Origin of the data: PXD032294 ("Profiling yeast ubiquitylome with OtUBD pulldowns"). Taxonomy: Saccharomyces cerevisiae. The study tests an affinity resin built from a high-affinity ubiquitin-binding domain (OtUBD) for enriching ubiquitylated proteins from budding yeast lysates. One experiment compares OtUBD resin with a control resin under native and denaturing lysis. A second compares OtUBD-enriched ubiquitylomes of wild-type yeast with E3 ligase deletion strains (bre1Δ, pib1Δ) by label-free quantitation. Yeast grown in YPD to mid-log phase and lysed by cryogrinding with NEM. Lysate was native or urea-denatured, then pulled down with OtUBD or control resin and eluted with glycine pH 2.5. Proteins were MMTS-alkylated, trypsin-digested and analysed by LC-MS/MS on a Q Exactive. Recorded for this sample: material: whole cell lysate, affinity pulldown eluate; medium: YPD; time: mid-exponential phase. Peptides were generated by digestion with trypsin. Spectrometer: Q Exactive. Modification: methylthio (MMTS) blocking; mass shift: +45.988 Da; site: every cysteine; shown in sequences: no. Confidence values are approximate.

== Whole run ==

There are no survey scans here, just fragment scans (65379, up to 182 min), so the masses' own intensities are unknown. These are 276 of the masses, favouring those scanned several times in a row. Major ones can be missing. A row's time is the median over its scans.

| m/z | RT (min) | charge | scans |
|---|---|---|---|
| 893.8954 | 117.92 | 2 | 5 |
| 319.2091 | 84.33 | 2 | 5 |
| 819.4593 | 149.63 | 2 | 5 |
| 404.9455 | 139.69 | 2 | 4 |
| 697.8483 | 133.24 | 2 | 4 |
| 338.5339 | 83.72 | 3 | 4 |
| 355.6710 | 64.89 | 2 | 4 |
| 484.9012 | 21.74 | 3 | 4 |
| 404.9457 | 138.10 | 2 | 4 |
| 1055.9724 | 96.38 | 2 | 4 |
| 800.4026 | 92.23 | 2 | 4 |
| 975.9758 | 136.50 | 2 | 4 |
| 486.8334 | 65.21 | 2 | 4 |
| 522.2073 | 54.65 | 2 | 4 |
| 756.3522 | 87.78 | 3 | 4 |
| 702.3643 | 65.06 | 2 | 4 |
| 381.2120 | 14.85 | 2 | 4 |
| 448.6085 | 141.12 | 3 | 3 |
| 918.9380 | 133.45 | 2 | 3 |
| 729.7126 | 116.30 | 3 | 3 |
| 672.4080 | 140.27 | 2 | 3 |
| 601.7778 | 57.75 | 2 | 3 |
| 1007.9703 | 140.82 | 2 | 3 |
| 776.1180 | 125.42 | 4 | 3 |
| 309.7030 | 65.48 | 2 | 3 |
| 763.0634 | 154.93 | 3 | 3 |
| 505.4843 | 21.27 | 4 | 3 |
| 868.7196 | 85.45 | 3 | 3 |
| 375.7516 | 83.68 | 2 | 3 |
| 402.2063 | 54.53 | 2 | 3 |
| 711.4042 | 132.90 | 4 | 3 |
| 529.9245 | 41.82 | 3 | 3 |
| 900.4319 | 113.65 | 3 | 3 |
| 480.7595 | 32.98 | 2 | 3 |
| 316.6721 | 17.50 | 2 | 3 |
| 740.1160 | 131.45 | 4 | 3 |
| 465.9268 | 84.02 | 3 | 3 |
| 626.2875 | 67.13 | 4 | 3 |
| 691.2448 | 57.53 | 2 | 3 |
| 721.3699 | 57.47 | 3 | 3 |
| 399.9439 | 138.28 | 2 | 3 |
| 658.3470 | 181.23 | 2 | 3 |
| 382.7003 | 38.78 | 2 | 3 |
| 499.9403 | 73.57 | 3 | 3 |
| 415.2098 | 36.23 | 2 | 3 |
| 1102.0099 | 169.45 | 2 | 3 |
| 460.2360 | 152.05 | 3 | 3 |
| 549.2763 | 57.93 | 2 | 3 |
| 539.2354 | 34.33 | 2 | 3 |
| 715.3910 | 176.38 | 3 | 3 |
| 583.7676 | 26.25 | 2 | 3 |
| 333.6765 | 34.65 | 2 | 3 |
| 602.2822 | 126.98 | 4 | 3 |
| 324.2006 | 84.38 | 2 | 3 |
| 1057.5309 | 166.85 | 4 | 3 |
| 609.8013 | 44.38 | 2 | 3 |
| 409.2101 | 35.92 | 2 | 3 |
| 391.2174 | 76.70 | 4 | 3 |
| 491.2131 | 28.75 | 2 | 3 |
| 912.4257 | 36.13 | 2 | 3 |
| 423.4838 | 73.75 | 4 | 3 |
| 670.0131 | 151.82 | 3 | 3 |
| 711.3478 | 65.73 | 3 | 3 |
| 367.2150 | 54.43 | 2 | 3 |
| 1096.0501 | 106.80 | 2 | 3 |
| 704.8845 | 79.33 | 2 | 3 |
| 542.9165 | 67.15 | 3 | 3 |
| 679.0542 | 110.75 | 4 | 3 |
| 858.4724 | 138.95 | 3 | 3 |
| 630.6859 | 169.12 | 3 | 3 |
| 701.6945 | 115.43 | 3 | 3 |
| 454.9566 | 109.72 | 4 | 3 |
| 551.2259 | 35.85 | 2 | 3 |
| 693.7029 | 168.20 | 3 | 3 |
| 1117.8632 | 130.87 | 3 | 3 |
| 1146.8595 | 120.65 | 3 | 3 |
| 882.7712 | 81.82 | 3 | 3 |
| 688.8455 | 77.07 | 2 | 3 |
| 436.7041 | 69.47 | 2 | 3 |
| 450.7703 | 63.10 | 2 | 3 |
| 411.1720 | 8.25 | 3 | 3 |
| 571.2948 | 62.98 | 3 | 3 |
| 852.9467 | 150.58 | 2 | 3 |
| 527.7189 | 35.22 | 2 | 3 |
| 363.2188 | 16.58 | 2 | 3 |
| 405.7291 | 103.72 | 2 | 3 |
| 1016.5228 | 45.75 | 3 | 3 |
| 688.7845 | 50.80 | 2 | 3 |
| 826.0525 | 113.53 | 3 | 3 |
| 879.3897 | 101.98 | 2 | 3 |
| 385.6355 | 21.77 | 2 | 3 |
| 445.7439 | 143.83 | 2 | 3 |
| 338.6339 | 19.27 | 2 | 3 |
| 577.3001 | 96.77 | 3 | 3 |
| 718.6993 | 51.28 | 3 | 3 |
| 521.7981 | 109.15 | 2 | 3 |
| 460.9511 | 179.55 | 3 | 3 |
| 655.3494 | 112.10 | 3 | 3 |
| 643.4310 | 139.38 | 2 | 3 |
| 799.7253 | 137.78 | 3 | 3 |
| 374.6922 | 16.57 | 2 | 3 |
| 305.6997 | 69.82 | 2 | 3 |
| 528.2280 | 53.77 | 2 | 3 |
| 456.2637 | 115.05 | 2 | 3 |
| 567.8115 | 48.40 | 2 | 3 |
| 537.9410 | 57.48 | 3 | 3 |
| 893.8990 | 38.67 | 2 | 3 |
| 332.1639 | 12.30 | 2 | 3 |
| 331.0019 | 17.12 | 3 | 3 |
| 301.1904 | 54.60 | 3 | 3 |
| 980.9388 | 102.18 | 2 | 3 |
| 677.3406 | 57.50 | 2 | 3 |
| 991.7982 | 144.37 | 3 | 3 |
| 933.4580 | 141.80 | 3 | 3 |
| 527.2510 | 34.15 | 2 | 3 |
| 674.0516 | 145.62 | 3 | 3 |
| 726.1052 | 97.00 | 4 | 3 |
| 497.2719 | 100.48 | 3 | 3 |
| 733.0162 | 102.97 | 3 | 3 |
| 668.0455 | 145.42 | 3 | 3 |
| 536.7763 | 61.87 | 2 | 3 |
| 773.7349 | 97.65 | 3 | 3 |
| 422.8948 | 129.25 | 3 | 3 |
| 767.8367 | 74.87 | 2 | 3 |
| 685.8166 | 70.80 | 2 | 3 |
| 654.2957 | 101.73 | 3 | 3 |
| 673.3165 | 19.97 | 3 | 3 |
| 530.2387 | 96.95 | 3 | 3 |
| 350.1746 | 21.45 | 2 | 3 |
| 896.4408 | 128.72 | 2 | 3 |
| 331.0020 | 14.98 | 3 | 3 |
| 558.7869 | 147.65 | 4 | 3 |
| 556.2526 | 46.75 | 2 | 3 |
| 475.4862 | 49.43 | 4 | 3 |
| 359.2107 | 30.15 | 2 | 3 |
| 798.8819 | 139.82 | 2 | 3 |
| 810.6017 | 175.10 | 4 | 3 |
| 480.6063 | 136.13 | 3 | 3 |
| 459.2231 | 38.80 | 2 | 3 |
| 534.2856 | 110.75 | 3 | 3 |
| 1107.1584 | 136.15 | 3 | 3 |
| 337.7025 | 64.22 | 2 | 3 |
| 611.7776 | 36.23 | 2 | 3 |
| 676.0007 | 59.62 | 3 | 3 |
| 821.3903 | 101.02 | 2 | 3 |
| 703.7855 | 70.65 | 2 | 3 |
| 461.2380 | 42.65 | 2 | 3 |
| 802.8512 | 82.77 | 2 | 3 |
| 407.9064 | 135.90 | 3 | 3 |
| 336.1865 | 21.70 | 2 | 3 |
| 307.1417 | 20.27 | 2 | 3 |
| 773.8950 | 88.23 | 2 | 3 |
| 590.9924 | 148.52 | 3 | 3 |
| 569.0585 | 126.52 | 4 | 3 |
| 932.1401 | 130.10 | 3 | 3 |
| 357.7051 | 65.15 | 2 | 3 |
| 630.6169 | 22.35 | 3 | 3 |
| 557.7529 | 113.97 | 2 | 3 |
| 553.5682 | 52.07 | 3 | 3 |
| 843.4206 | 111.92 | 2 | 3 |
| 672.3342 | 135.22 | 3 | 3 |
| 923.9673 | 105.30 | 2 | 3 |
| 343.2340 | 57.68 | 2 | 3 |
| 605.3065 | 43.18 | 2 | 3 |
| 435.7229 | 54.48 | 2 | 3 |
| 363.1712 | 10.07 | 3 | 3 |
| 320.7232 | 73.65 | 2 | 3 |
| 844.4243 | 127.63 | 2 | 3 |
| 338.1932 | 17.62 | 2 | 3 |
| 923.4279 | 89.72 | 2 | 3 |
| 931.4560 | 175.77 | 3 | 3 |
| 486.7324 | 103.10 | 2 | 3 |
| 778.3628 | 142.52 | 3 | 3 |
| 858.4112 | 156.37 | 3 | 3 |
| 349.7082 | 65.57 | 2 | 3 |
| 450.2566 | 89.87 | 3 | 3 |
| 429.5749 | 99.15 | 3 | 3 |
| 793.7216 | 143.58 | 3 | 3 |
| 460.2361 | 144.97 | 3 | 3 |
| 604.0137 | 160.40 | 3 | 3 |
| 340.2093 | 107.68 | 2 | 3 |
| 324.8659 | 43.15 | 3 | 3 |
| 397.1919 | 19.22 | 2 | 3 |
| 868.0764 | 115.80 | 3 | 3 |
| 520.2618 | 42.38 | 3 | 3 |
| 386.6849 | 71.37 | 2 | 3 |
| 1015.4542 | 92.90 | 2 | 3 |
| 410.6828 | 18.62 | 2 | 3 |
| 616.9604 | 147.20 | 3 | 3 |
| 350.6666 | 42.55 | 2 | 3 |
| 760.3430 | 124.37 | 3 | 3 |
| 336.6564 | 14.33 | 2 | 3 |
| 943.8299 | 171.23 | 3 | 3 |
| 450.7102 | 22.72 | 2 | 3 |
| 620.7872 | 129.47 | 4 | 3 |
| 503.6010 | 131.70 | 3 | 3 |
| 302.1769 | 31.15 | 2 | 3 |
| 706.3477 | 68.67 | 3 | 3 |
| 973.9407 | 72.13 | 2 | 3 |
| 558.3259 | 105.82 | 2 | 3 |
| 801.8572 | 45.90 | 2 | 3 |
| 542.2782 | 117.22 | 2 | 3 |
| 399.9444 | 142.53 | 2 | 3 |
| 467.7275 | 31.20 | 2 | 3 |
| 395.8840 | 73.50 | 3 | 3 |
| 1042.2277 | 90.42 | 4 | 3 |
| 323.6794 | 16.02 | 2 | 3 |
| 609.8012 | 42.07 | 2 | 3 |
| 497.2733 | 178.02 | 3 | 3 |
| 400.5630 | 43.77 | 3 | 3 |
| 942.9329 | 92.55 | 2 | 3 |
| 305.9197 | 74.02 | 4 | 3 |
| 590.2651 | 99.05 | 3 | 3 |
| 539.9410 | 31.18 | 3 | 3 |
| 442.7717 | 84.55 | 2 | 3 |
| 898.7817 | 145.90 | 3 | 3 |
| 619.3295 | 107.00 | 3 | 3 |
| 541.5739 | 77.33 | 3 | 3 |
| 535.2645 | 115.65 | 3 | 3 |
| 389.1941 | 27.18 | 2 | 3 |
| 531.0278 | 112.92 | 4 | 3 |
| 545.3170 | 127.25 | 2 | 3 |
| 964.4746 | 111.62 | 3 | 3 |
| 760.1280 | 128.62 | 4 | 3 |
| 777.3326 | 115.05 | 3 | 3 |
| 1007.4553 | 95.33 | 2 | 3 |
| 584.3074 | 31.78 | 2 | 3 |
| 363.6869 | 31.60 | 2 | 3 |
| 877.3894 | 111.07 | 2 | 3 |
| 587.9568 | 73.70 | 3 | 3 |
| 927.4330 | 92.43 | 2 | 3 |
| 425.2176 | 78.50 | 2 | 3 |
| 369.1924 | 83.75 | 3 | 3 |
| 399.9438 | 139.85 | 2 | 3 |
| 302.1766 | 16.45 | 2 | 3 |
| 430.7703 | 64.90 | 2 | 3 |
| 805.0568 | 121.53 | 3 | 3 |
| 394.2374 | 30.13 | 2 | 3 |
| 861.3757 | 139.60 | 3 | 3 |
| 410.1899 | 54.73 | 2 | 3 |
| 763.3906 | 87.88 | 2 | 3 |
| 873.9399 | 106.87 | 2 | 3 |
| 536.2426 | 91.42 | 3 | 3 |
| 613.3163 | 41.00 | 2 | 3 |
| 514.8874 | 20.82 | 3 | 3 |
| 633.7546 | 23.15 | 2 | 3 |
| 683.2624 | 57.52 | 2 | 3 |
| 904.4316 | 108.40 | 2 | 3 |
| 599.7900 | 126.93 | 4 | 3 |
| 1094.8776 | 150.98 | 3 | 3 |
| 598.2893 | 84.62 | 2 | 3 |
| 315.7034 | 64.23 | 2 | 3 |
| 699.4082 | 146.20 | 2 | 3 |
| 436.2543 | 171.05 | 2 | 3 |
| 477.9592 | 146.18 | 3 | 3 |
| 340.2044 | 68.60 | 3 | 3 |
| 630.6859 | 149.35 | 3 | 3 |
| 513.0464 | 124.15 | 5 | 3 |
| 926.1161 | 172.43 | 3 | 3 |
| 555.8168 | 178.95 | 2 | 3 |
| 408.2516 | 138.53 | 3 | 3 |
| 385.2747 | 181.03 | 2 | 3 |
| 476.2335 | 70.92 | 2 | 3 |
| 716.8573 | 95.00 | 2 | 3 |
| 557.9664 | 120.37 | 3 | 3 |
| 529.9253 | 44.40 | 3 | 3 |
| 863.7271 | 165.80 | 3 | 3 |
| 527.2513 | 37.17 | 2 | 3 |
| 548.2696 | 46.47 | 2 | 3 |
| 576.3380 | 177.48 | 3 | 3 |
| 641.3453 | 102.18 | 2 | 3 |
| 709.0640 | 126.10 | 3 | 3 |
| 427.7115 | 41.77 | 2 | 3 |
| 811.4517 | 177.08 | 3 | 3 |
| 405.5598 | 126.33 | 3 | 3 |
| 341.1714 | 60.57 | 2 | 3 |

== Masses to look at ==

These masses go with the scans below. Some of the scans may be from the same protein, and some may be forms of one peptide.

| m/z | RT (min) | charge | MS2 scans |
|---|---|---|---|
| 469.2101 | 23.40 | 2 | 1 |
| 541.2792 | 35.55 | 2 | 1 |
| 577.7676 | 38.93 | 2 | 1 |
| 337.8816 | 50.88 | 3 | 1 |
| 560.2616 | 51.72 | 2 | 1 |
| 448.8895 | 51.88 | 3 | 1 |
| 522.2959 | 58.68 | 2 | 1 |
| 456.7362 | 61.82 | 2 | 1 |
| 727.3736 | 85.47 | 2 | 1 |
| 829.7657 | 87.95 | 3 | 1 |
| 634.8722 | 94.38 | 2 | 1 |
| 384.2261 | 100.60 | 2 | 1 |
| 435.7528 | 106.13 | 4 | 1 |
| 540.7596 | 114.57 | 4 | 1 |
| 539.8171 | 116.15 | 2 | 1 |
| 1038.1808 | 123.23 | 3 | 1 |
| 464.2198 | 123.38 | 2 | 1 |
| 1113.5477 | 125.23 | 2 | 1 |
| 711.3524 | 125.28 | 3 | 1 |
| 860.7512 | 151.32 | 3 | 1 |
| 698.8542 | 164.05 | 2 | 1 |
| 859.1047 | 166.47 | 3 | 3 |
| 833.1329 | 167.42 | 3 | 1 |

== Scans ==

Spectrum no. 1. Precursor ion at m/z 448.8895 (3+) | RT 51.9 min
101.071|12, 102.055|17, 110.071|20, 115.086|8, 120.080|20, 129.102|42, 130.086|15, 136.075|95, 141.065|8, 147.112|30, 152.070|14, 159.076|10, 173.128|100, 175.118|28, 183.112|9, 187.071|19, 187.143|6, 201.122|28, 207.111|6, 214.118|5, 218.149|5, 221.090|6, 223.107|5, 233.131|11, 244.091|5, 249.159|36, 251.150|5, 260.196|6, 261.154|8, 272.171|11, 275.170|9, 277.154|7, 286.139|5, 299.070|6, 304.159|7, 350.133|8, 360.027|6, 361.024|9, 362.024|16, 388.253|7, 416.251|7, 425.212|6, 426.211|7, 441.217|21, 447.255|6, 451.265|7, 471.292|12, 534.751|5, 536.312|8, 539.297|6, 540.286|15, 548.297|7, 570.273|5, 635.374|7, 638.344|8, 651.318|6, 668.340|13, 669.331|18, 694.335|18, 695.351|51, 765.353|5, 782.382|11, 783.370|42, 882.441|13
Ion assignments: y1 175.118; y2 304.159; y3 441.217; y4 540.286; y5 669.331; y6 783.370; y7 882.441; y9^2+ 534.751; b2 277.154; y5-H2O 651.318; y6-H2O 765.353; a2 249.159; internal GEV 286.139; internal YGE 350.133; E immonium 102.055; H immonium 110.071; Y immonium 136.075
Best hit: LYGEVNEVHER
Assignment confidence: secure, 99%
Protein: CTP synthase 2 (URA8, P38627)

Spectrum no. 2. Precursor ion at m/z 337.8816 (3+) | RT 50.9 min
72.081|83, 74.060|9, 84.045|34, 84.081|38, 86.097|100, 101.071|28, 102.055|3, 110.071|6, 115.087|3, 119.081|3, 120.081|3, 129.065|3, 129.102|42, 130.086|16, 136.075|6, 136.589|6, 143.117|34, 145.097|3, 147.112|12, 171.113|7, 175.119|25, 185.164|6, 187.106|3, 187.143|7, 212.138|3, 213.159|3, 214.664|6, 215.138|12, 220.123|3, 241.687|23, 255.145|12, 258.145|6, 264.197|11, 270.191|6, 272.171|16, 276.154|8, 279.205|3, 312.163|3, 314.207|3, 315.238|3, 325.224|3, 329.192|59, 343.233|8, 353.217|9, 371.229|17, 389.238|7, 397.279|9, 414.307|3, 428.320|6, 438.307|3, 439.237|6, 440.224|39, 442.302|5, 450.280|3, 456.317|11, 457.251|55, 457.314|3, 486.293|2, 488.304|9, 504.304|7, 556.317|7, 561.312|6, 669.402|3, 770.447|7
Ion assignments: y1 175.119; y2 272.171; y2^2+ 136.589; y3 329.192; y4 457.251; y5 556.317; y6 669.402; y7 770.447; b3 343.233; b4 456.317; y2-NH3 255.145; y3-NH3 312.163; y4-H2O 439.237; y4-NH3 440.224; b3-H2O 325.224; b4-H2O 438.307; a3 315.238; a4 428.320; internal LV-CO 185.164; internal TL-CO 187.143; internal LV 213.159; internal TL 215.138; internal TLV 314.207; internal KTLV 442.302; V immonium 72.081; T immonium 74.060; Q-NH3 immonium 84.045; K-NH3 immonium 84.081; L/I immonium 86.097; Q immonium 101.071
Best hit: LKTLVQGPR
Assignment confidence: secure, 99%
Protein: Small ribosomal subunit protein eS27A (RPS27A, P35997) (or a close relative)

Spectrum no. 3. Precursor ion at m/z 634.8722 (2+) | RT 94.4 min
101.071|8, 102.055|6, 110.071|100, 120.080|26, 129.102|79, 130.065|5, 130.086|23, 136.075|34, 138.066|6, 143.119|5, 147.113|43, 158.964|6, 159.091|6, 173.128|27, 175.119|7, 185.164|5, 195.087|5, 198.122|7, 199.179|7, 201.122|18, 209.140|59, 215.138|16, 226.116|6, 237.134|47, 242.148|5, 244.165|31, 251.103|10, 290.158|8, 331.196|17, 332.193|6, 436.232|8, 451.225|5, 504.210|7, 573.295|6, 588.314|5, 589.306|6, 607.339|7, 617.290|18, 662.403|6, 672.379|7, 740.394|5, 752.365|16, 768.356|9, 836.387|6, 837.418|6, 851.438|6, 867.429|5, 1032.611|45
Ion assignments: y1 147.113; y2 244.165; y3 331.196; y5 607.339; y9 1032.611; b2 237.134; b4 436.232; b6 662.403; y1-H2O 129.102; y1-NH3 130.086; b3-H2O 290.158; a2 209.140; internal QL 242.148; internal YS 251.103; Q immonium 101.071; H immonium 110.071; Y immonium 136.075
Best hit: HVAQLLLYSPK
Assignment confidence: secure, 99%
Protein: mRNA-capping enzyme subunit beta (CET1, O13297)

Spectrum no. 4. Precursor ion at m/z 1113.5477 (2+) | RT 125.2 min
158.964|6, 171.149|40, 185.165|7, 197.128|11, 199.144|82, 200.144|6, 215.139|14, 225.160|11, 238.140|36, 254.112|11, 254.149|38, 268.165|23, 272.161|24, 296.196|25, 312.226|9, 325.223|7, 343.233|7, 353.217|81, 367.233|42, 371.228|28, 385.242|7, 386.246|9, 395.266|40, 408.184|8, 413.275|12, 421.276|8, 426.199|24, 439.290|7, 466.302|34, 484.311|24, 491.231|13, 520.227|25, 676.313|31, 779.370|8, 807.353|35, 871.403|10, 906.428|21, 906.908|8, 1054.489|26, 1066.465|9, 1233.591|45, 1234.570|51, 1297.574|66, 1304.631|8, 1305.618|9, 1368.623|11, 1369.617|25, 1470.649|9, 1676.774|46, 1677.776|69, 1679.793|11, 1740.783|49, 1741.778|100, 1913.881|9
Ion assignments: y6 676.313; y11 1233.591; y12 1304.631; b11 1234.570; b12 1305.618
Best hit: QAHREAVQAENADKVEDASR via the M+2 peak
Assignment confidence: uncertain, 50%
Lower-ranked matches: none of these (uncertain, 50%)
Protein: Putative N-terminal acetyltransferase 2 (NAT2, P37293), if the peptide is right

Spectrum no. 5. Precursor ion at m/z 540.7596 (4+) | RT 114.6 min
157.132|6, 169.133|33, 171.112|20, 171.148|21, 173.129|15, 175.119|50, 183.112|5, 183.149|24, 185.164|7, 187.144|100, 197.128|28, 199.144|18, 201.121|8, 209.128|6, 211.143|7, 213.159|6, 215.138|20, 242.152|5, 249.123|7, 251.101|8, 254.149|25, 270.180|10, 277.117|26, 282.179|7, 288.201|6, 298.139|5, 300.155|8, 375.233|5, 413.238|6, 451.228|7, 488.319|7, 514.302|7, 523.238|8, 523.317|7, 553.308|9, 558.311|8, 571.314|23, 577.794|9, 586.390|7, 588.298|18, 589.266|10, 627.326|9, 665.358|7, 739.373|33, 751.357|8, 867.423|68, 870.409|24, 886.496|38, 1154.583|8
Ion assignments: y1 175.119; y3 451.228; y5 751.357; y9^2+ 589.266; b3 300.155; b5 553.308; b7 739.373; b8 870.409; internal IPA 282.179; internal PAE 298.139
Best hit: ADLRPADMIPAEEYHFER
Assignment confidence: secure, 99%
Protein: Down-regulator of invasive growth 1 (DIG1, Q03063)

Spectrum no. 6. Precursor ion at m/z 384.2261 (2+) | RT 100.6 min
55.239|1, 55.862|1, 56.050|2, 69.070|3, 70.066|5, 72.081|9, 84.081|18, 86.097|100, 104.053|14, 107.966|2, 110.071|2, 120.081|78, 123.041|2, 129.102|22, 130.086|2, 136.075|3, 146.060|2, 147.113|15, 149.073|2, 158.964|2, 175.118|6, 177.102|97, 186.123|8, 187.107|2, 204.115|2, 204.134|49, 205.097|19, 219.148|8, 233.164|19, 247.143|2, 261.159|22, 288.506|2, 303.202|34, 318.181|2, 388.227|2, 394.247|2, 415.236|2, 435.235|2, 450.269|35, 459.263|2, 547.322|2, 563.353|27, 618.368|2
Ion assignments: y1 147.113; y2 204.134; y3 303.202; y4 450.269; y5 563.353; b2 205.097; b3 318.181; y1-H2O 129.102; y1-NH3 130.086; y2-H2O 186.123; y2-NH3 187.107; a2 177.102; internal FV-CO 219.148; internal FI-CO 233.164; internal FV 247.143; internal FI 261.159; V immonium 72.081; K-NH3 immonium 84.081; L/I immonium 86.097; F immonium 120.081
Best hit: GFIFVGK
Assignment confidence: secure, 99%
Protein: CTP synthase 2 (URA8, P38627)

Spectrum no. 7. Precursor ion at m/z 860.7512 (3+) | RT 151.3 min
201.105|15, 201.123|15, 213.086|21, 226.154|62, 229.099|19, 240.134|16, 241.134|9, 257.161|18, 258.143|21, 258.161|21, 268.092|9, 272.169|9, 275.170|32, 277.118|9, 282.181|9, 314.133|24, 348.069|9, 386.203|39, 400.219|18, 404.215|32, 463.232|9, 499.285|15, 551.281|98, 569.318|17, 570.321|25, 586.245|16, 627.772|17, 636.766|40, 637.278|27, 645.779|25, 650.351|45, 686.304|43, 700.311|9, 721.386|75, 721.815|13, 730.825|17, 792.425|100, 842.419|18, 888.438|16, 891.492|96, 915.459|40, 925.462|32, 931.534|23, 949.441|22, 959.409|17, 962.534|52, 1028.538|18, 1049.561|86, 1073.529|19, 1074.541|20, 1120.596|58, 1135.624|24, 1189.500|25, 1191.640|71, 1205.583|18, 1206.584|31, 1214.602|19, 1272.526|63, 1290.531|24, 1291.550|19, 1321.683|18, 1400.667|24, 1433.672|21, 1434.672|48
Ion assignments: no ion series assigned
Best hit: no confident match

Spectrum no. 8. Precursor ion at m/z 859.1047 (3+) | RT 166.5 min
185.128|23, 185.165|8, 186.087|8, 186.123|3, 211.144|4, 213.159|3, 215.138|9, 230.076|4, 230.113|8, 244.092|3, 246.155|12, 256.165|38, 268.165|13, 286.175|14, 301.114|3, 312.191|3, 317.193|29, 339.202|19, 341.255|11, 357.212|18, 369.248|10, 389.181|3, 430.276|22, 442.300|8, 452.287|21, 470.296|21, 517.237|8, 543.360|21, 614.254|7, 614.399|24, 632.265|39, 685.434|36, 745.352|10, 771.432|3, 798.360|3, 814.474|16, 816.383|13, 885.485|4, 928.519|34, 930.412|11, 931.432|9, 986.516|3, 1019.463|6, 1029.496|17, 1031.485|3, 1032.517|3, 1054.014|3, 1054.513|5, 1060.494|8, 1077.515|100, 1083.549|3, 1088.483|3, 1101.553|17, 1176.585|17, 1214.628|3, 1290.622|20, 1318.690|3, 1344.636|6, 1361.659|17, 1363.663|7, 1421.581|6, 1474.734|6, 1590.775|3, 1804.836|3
Ion assignments: y2 246.155; y3 317.193; y4 430.276; y5 543.360; y6 614.399; y7 685.434; y8 814.474; y9 928.519; y10 1077.515; y11 1176.585; y12 1290.622; y13 1361.659; y14 1474.734; b2 185.128; b3 256.165; b4 369.248; b5 470.296; b8 771.432; b11 986.516; b12 1101.553; b13 1214.628; y10-NH3 1060.494; y13-NH3 1344.636; b5-H2O 452.287; b12-H2O 1083.549; a4 341.255; a5 442.300; internal AN 186.087; internal LT 215.138; internal NE 244.092; internal ALT-H2O 268.165; internal ALT 286.175; internal LTP 312.191; internal AALT 357.212; internal PGFS 389.181; internal PGFSGA 517.237
Best hit: LAALTPGFSGADIANVCNEAALIAAR
Assignment confidence: secure, 99%
Protein: Mitochondrial inner membrane m-AAA protease component YTA12 (YTA12, P40341)

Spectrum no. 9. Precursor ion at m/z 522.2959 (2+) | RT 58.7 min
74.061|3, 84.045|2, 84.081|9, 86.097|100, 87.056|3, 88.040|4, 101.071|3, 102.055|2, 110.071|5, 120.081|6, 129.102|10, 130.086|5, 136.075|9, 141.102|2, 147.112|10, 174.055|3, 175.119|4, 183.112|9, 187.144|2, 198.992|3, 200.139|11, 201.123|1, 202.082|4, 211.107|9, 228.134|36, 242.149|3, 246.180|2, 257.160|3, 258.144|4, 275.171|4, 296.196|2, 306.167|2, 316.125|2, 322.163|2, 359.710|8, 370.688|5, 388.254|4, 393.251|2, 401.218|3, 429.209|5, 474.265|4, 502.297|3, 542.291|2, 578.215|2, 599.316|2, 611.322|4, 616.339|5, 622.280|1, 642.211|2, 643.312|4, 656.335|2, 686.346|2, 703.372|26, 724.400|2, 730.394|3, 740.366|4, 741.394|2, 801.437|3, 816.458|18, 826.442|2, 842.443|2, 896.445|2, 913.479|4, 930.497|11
Ion assignments: y1 147.112; y2 275.171; y3 388.254; y4 502.297; y5 616.339; y6 703.372; y7 816.458; y8 930.497; b2 228.134; b5 542.291; b6 656.335; y1-H2O 129.102; y1-NH3 130.086; y2-H2O 257.160; y2-NH3 258.144; y5-NH3 599.316; y6-NH3 686.346; y8-NH3 913.479; b2-NH3 211.107; a2 200.139; internal IS-H2O 183.112; internal IS 201.123; internal SN 202.082; internal LQ 242.149; internal SNN 316.125; internal NISN 429.209; Q-NH3 immonium 84.045; K-NH3 immonium 84.081; L/I immonium 86.097; N immonium 87.056; Q immonium 101.071
Best hit: INISNNLQK
Assignment confidence: secure, 99%
Protein: 26S proteasome regulatory subunit RPN8 (RPN8, Q08723)

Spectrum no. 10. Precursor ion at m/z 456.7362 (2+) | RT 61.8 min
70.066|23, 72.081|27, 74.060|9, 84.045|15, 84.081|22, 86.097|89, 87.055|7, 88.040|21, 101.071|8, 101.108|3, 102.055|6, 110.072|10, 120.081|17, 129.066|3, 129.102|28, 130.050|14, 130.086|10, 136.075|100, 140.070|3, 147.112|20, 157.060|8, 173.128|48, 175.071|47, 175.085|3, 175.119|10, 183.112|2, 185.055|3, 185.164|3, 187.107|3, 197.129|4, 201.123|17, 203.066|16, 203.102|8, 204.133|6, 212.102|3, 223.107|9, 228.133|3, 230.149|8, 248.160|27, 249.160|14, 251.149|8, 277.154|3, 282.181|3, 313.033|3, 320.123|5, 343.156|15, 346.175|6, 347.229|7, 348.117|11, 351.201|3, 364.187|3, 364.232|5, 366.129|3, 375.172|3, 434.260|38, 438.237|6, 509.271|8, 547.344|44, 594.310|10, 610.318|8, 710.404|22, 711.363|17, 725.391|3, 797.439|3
Ion assignments: y1 147.112; y2 248.160; y3 347.229; y4 434.260; y5 547.344; y6 710.404; y7 797.439; b2 203.066; b3 366.129; y1-H2O 129.102; y1-NH3 130.086; y2-H2O 230.149; b2-H2O 185.055; b3-H2O 348.117; a1 88.040; a2 175.071; internal SV 187.107; internal YL-CO 249.160; internal YL 277.154; internal SYL-H2O 346.175; internal SYL 364.187; V immonium 72.081; T immonium 74.060; K-NH3 immonium 84.081; L/I immonium 86.097; K immonium 101.108; Y immonium 136.075
Best hit: DSYLSVTK
Assignment confidence: secure, 99%
Protein: CTP synthase 2 (URA8, P38627)
Likely interfering peptide: SLTTASFGK (2+, m/z 456.25): b2 201.123; y2 204.133; y3 351.201; y4 438.237; y5 509.271; y6 610.318; y7 711.363

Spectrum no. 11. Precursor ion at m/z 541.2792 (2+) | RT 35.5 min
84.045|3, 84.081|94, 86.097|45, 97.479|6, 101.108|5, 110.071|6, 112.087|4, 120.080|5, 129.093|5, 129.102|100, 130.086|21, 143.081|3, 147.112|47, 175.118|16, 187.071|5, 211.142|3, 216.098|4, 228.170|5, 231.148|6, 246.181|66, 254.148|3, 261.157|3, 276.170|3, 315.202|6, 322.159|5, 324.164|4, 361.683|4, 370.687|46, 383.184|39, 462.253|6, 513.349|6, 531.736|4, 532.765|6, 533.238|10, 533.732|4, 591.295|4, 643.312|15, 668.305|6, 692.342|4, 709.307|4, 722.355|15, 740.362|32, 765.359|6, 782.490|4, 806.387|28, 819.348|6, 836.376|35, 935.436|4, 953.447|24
Ion assignments: y1 147.112; y2 246.181; y4 462.253; y5 591.295; y6 692.342; y7 806.387; y8 953.447; b2 276.170; b7 836.376; b8 935.436; y1-H2O 129.102; y1-NH3 130.086; y2-H2O 228.170; b7-NH3 819.348; a1 101.108; p-NH3^2+ 532.765; E-H2O immonium 84.045; K-NH3 immonium 84.081; F immonium 120.080
Best hit: KFNTETDVK
Assignment confidence: secure, 99%
Protein: Mitochondrial inner membrane m-AAA protease component YTA12 (YTA12, P40341)

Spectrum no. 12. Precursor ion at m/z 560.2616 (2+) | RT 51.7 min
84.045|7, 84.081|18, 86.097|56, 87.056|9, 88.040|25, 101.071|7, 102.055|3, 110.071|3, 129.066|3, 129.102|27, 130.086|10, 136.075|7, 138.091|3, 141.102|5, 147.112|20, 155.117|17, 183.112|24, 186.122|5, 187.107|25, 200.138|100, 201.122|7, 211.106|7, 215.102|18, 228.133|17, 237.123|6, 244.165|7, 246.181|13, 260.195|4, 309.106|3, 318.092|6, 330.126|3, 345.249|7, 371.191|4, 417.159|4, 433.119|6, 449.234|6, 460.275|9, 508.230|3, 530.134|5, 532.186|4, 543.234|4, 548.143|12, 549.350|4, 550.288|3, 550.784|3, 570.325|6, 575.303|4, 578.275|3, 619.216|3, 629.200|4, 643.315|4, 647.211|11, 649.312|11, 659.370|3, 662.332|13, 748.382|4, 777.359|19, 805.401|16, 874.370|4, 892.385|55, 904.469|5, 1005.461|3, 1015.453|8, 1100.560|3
Ion assignments: y1 147.112; y2 246.181; y3 345.249; y4 460.275; y5 575.303; y6 662.332; y7 777.359; y8 892.385; y9 1005.461; b2 228.133; y1-H2O 129.102; y1-NH3 130.086; y8-H2O 874.370; b2-NH3 211.106; a1 87.056; a2 200.138; internal DV-CO 187.107; internal DV 215.102; internal DDS 318.092; internal DDV 330.126; internal SDDV 417.159; internal DDSD 433.119; K-NH3 immonium 84.081; L/I immonium 86.097; D immonium 88.040
Best hit: NLDDSDDVVK
Assignment confidence: secure, 99%
Protein: CTP synthase 2 (URA8, P38627)

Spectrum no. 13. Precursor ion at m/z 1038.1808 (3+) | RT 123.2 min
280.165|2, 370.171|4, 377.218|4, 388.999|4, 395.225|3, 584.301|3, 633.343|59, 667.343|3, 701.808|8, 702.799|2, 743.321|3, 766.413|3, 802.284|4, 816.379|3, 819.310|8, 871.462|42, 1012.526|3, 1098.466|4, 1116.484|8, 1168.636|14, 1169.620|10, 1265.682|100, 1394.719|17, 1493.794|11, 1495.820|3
Ion assignments: no ion series assigned
Best hit: unidentified

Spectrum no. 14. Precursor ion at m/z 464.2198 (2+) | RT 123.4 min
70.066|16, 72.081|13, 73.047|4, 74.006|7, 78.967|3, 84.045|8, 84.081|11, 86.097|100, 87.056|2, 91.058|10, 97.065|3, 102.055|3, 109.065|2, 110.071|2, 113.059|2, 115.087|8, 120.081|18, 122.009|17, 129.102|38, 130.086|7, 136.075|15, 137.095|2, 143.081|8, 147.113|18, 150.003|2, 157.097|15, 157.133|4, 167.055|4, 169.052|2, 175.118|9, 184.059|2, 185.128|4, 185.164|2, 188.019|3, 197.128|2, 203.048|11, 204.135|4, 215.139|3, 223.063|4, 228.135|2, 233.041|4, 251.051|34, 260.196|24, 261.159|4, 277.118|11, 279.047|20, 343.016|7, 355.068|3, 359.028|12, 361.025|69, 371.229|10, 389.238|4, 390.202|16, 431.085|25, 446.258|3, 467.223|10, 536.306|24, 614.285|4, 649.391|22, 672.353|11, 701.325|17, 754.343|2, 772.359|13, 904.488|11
Ion assignments: y1 147.113; y2 260.196; y3 389.238; y4 536.306; y5 649.391; b2 279.047; y1-H2O 129.102; y1-NH3 130.086; y3-H2O 371.229; a1 122.009; a2 251.051; internal EIF 390.202; E-H2O immonium 84.045; K-NH3 immonium 84.081; L/I immonium 86.097; E immonium 102.055; F immonium 120.081
Best hit: CEIFELK
Assignment confidence: secure, 99%
Protein: CTP synthase 2 (URA8, P38627)

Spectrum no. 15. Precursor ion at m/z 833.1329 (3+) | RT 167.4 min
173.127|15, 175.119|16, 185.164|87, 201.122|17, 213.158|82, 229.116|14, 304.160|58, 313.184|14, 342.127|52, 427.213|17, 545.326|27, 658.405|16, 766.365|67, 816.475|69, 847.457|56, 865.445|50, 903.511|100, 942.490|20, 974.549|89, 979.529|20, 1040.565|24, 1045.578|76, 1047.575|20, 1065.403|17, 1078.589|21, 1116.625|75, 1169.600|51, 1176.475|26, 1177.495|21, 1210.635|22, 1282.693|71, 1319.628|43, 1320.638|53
Ion assignments: y5 545.326; y6 658.405; y8 816.475; y9 903.511; y10 974.549; y11 1045.578; y12 1116.625; y21^2+ 1078.589; b2 213.158; b10 1169.600; b11 1282.693; a2 185.164; internal EV-CO 201.122; internal EV 229.116; internal VAAA 313.184; internal LEPS 427.213
Best hit: VLEPSRPFWGLVAAASGTLGEVIK
Assignment confidence: probable, 90%
Protein: CTP synthase 2 (URA8, P38627)

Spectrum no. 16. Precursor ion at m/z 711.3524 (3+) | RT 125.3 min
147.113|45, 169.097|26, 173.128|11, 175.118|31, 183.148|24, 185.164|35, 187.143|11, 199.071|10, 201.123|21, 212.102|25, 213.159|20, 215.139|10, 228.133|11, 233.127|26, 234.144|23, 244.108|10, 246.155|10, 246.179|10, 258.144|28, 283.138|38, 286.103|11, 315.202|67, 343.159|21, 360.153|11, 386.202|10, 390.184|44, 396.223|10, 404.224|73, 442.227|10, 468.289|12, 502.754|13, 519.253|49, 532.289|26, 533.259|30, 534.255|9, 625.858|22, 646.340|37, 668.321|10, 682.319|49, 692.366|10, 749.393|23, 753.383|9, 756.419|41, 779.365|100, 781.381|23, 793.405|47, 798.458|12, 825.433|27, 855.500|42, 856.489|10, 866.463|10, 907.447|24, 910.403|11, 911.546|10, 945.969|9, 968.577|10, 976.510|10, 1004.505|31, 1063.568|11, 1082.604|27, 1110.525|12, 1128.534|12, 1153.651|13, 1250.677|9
Ion assignments: y1 147.113; y4 533.259; y5 646.340; y6 793.405; y7 907.447; y8 1004.505; y8^2+ 502.754; b7^2+ 386.202; b10 1128.534; y2-NH3 258.144; b2-H2O 199.071; b3-H2O 286.103; b7-H2O 753.383; b8-H2O 866.463; b10-H2O 1110.525
Best hit: ESSPLKELEDPNFIEEQK
Assignment confidence: probable, 90%
Protein: Protein SMY2 (SMY2, P32909)

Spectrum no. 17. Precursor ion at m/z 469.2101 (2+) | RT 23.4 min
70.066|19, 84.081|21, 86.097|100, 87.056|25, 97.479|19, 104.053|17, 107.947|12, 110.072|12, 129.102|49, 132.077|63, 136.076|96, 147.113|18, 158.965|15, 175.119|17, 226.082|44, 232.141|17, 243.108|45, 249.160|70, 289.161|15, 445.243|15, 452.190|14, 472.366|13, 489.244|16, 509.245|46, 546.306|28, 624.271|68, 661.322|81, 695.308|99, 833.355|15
Ion assignments: y1 175.119; y2 232.141; y4 509.245; y5 624.271; y6 695.308; b2 243.108; b2-NH3 226.082; a1 87.056; Y immonium 136.076
Best hit: NQADNYGR
Assignment confidence: secure, 99%
Protein: Mitochondrial inner membrane m-AAA protease component YTA12 (YTA12, P40341)

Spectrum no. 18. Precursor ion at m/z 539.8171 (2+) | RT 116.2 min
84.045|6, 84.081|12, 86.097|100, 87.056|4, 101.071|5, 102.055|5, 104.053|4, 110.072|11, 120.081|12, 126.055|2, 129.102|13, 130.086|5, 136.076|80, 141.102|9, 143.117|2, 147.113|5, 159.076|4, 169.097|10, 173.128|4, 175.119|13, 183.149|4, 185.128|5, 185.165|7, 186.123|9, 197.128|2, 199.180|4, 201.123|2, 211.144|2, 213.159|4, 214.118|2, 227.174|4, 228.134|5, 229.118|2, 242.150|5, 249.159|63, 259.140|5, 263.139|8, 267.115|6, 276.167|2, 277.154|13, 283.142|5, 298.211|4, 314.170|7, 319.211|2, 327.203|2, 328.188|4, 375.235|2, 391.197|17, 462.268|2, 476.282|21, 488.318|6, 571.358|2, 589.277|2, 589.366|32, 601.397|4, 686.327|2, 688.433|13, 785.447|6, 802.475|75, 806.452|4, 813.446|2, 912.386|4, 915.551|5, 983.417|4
Ion assignments: y1 175.119; y2 276.167; y4 476.282; y5 589.366; y6 688.433; y7 802.475; b2 277.154; b3 391.197; y5-H2O 571.358; b7-H2O 785.447; a2 249.159; internal LS-CO 173.128; internal VL-CO 185.165; internal NV-CO 186.123; internal LS 201.123; internal VL 213.159; internal NV 214.118; internal IN 228.134; internal INV 327.203; L/I immonium 86.097; N immonium 87.056; Y immonium 136.076
Best hit: YINVLSITR
Assignment confidence: secure, 99%
Protein: Membrane-anchored lipid-binding protein LAM6 (LAM6, Q08001)

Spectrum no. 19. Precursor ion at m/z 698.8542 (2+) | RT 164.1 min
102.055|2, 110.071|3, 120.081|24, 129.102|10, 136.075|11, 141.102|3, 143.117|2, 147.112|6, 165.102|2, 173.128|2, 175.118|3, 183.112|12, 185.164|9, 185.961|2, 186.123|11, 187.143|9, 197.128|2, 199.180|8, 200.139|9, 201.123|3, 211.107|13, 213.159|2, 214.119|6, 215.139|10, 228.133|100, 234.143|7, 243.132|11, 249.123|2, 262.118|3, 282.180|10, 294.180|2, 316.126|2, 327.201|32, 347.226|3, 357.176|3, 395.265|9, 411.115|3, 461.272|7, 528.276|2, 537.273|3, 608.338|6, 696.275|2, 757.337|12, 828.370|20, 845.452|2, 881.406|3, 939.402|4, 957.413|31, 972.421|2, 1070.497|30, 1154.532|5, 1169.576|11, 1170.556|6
Ion assignments: y1 147.112; y2 234.143; y3 347.226; y4 461.272; y5 608.338; y6 757.337; y7 828.370; y8 957.413; y9 1070.497; y10 1169.576; b2 228.133; b3 327.201; y1-H2O 129.102; y8-H2O 939.402; b2-NH3 211.107; a2 200.139; internal LS-CO 173.128; internal LS-H2O 183.112; internal VI-CO 185.164; internal NV-CO 186.123; internal LS 201.123; internal VI 213.159; internal NV 214.119; internal IE-CO 215.139; internal IE 243.132; internal FN 262.118; internal CFN 411.115; E immonium 102.055; F immonium 120.081
Best hit: LNVIEACFNLSK
Assignment confidence: secure, 99%
Protein: Small ribosomal subunit protein mS47 (EHD3, P28817)

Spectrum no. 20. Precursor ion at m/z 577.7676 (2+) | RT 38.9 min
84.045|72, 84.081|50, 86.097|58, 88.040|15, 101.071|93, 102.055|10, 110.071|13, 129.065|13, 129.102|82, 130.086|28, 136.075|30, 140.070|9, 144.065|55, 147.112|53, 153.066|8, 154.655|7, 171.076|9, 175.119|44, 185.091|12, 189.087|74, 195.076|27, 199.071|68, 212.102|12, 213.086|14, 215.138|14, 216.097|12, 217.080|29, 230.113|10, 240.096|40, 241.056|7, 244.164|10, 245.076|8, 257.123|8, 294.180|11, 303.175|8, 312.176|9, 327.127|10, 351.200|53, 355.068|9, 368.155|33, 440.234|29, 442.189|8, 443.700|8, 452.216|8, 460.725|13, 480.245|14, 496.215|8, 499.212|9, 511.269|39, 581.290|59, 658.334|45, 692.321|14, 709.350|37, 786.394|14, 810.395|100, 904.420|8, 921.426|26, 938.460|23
Ion assignments: y1 147.112; y2 294.180; y3 351.200; y4 480.245; y5 581.290; y6 709.350; y7 810.395; y8 938.460; b2 217.080; y1-H2O 129.102; y1-NH3 130.086; y6-NH3 692.321; y8-NH3 921.426; y8-H2O^2+ 460.725; b2-H2O 199.071; b3-H2O 327.127; a1 88.040; a2 189.087; E-H2O immonium 84.045; K-NH3 immonium 84.081; Q immonium 101.071; E immonium 102.055
Best hit: DTQTQTEGFK
Assignment confidence: secure, 99%
Protein: Protein SMY2 (SMY2, P32909)

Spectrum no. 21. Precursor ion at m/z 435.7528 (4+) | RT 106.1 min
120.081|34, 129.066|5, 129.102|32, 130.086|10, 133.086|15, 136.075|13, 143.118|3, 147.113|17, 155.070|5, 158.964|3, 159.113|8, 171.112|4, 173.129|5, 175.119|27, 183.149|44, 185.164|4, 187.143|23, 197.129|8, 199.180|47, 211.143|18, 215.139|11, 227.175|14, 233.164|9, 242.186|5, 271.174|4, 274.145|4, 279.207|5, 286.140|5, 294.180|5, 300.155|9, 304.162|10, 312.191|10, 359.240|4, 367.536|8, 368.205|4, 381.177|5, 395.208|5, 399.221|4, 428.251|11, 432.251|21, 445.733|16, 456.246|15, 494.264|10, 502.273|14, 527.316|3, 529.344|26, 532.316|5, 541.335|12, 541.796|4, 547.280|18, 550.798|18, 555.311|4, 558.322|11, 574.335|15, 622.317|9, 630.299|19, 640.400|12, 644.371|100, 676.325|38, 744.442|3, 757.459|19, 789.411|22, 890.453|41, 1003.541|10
Ion assignments: y1 175.119; y2 304.162; y3 432.251; y4 547.280; y4^2+ 274.145; y5 676.325; y6 789.411; y6^2+ 395.208; y7 890.453; y7^2+ 445.733; y8 1003.541; y8^2+ 502.273; y9^2+ 550.798; y9^3+ 367.536; b2 242.186; b5 541.335; b5^2+ 271.174; b6 640.400; y9-H2O^2+ 541.796; b6-NH3^2+ 312.191; internal GEV 286.140; internal LGE 300.155; internal LGEV 399.221; internal KLGE 428.251
Best hit: LKLGEVPLTLEDKER
Assignment confidence: secure, 99%
Protein: CTP synthase 2 (URA8, P38627)

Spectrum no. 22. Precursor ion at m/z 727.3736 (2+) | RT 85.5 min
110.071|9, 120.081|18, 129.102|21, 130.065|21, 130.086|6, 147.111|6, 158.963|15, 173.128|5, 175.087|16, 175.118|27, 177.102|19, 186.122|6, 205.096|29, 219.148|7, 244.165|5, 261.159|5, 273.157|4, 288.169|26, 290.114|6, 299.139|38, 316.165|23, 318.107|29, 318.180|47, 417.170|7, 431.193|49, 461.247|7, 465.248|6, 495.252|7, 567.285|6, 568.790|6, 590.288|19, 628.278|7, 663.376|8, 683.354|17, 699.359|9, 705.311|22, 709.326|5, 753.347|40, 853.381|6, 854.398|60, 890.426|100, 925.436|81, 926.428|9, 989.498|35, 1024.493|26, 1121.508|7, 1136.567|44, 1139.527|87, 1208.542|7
Compared with scan 6, this peptide measures about 686.30 Da heavier. Recurring here: that scan's b2 and b3. Moved by the same mass: scan 6's y2 to 890.426 (y8 here), y3 to 989.498 (y9 here), y4 to 1136.567 (y10 here).
Ion assignments: y1 175.118; y4 461.247; y5 590.288; y6 705.311; y8 890.426; y9 989.498; y9^2+ 495.252; y10 1136.567; y10^2+ 568.790; b2 205.096; b3 318.180; b4 465.248; b11-H2O^2+ 567.285; a2 177.102; F immonium 120.081
Best hit: GFIFVGKDETGQR
Assignment confidence: secure, 99%
Protein: CTP synthase 2 (URA8, P38627)

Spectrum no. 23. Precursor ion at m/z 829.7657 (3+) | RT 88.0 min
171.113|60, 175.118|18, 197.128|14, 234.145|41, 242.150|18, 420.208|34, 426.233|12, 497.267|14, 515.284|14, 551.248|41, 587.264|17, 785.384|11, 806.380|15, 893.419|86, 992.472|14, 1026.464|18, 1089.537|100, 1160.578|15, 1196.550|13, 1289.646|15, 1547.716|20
Ion assignments: y7 806.380; y8 893.419; y9 992.472; y10 1089.537; y11 1160.578; y12 1289.646; y14 1547.716; b2 171.113; b3 242.150; b6 515.284; b5-H2O 426.233; b6-H2O 497.267; internal PV 197.128
Best hit: VAATTAVVVKEEEAPVSTSNELDK
Assignment confidence: probable, 90%
Protein: Transcriptional activator of sulfur metabolism MET28 (MET28, P40573)

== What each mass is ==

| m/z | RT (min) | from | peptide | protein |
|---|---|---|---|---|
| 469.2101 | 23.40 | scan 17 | NQADNYGR | YTA12 |
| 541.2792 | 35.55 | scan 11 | KFNTETDVK | YTA12 |
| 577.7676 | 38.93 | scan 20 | DTQTQTEGFK | SMY2 |
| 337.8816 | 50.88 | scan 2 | LKTLVQGPR | RPS27A (or a close relative) |
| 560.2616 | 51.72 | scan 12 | NLDDSDDVVK | URA8 |
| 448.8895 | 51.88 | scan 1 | LYGEVNEVHER | URA8 |
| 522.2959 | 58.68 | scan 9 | INISNNLQK | RPN8 |
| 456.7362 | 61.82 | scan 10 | DSYLSVTK | URA8 |
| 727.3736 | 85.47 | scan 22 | GFIFVGKDETGQR | URA8 |
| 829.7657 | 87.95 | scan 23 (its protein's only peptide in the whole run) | VAATTAVVVKEEEAPVSTSNELDK | MET28 (rests on one peptide) |
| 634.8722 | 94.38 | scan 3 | HVAQLLLYSPK | CET1 |
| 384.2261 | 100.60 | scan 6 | GFIFVGK | URA8 |
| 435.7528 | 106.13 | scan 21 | LKLGEVPLTLEDKER | URA8 |
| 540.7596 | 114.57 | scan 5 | ADLRPADMIPAEEYHFER | DIG1 |
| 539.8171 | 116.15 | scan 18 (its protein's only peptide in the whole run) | YINVLSITR | LAM6 (rests on one peptide) |
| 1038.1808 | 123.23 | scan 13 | unlabelled | - |
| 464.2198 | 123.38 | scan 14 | CEIFELK | URA8 |
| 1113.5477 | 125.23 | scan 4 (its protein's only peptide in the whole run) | QAHREAVQAENADKVEDASR via the M+2 peak (uncertain) | NAT2, if the peptide is right (rests on one peptide) |
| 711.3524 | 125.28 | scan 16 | ESSPLKELEDPNFIEEQK | SMY2 |
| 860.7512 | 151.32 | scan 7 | unlabelled | - |
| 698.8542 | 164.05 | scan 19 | LNVIEACFNLSK | EHD3 |
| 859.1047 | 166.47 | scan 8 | LAALTPGFSGADIANVCNEAALIAAR | YTA12 |
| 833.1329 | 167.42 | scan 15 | VLEPSRPFWGLVAAASGTLGEVIK | URA8 |

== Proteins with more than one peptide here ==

- Scans 1, 6, 10, 12, 14, 15, 21 and 22: 8 peptides of CTP synthase 2 (URA8, P38627). These scans cover residues 268-282, 296-305, 317-324, 478-488, 507-526 and 544-567 of its 578 residues.
- Scans 8, 11 and 17: 3 peptides of Mitochondrial inner membrane m-AAA protease component YTA12 (YTA12, P40341). These scans cover residues 242-249, 336-344 and 548-573 of its 825 residues.
- Scans 16 and 20: 2 peptides of Protein SMY2 (SMY2, P32909). These scans cover residues 438-447 and 543-560 of its 740 residues.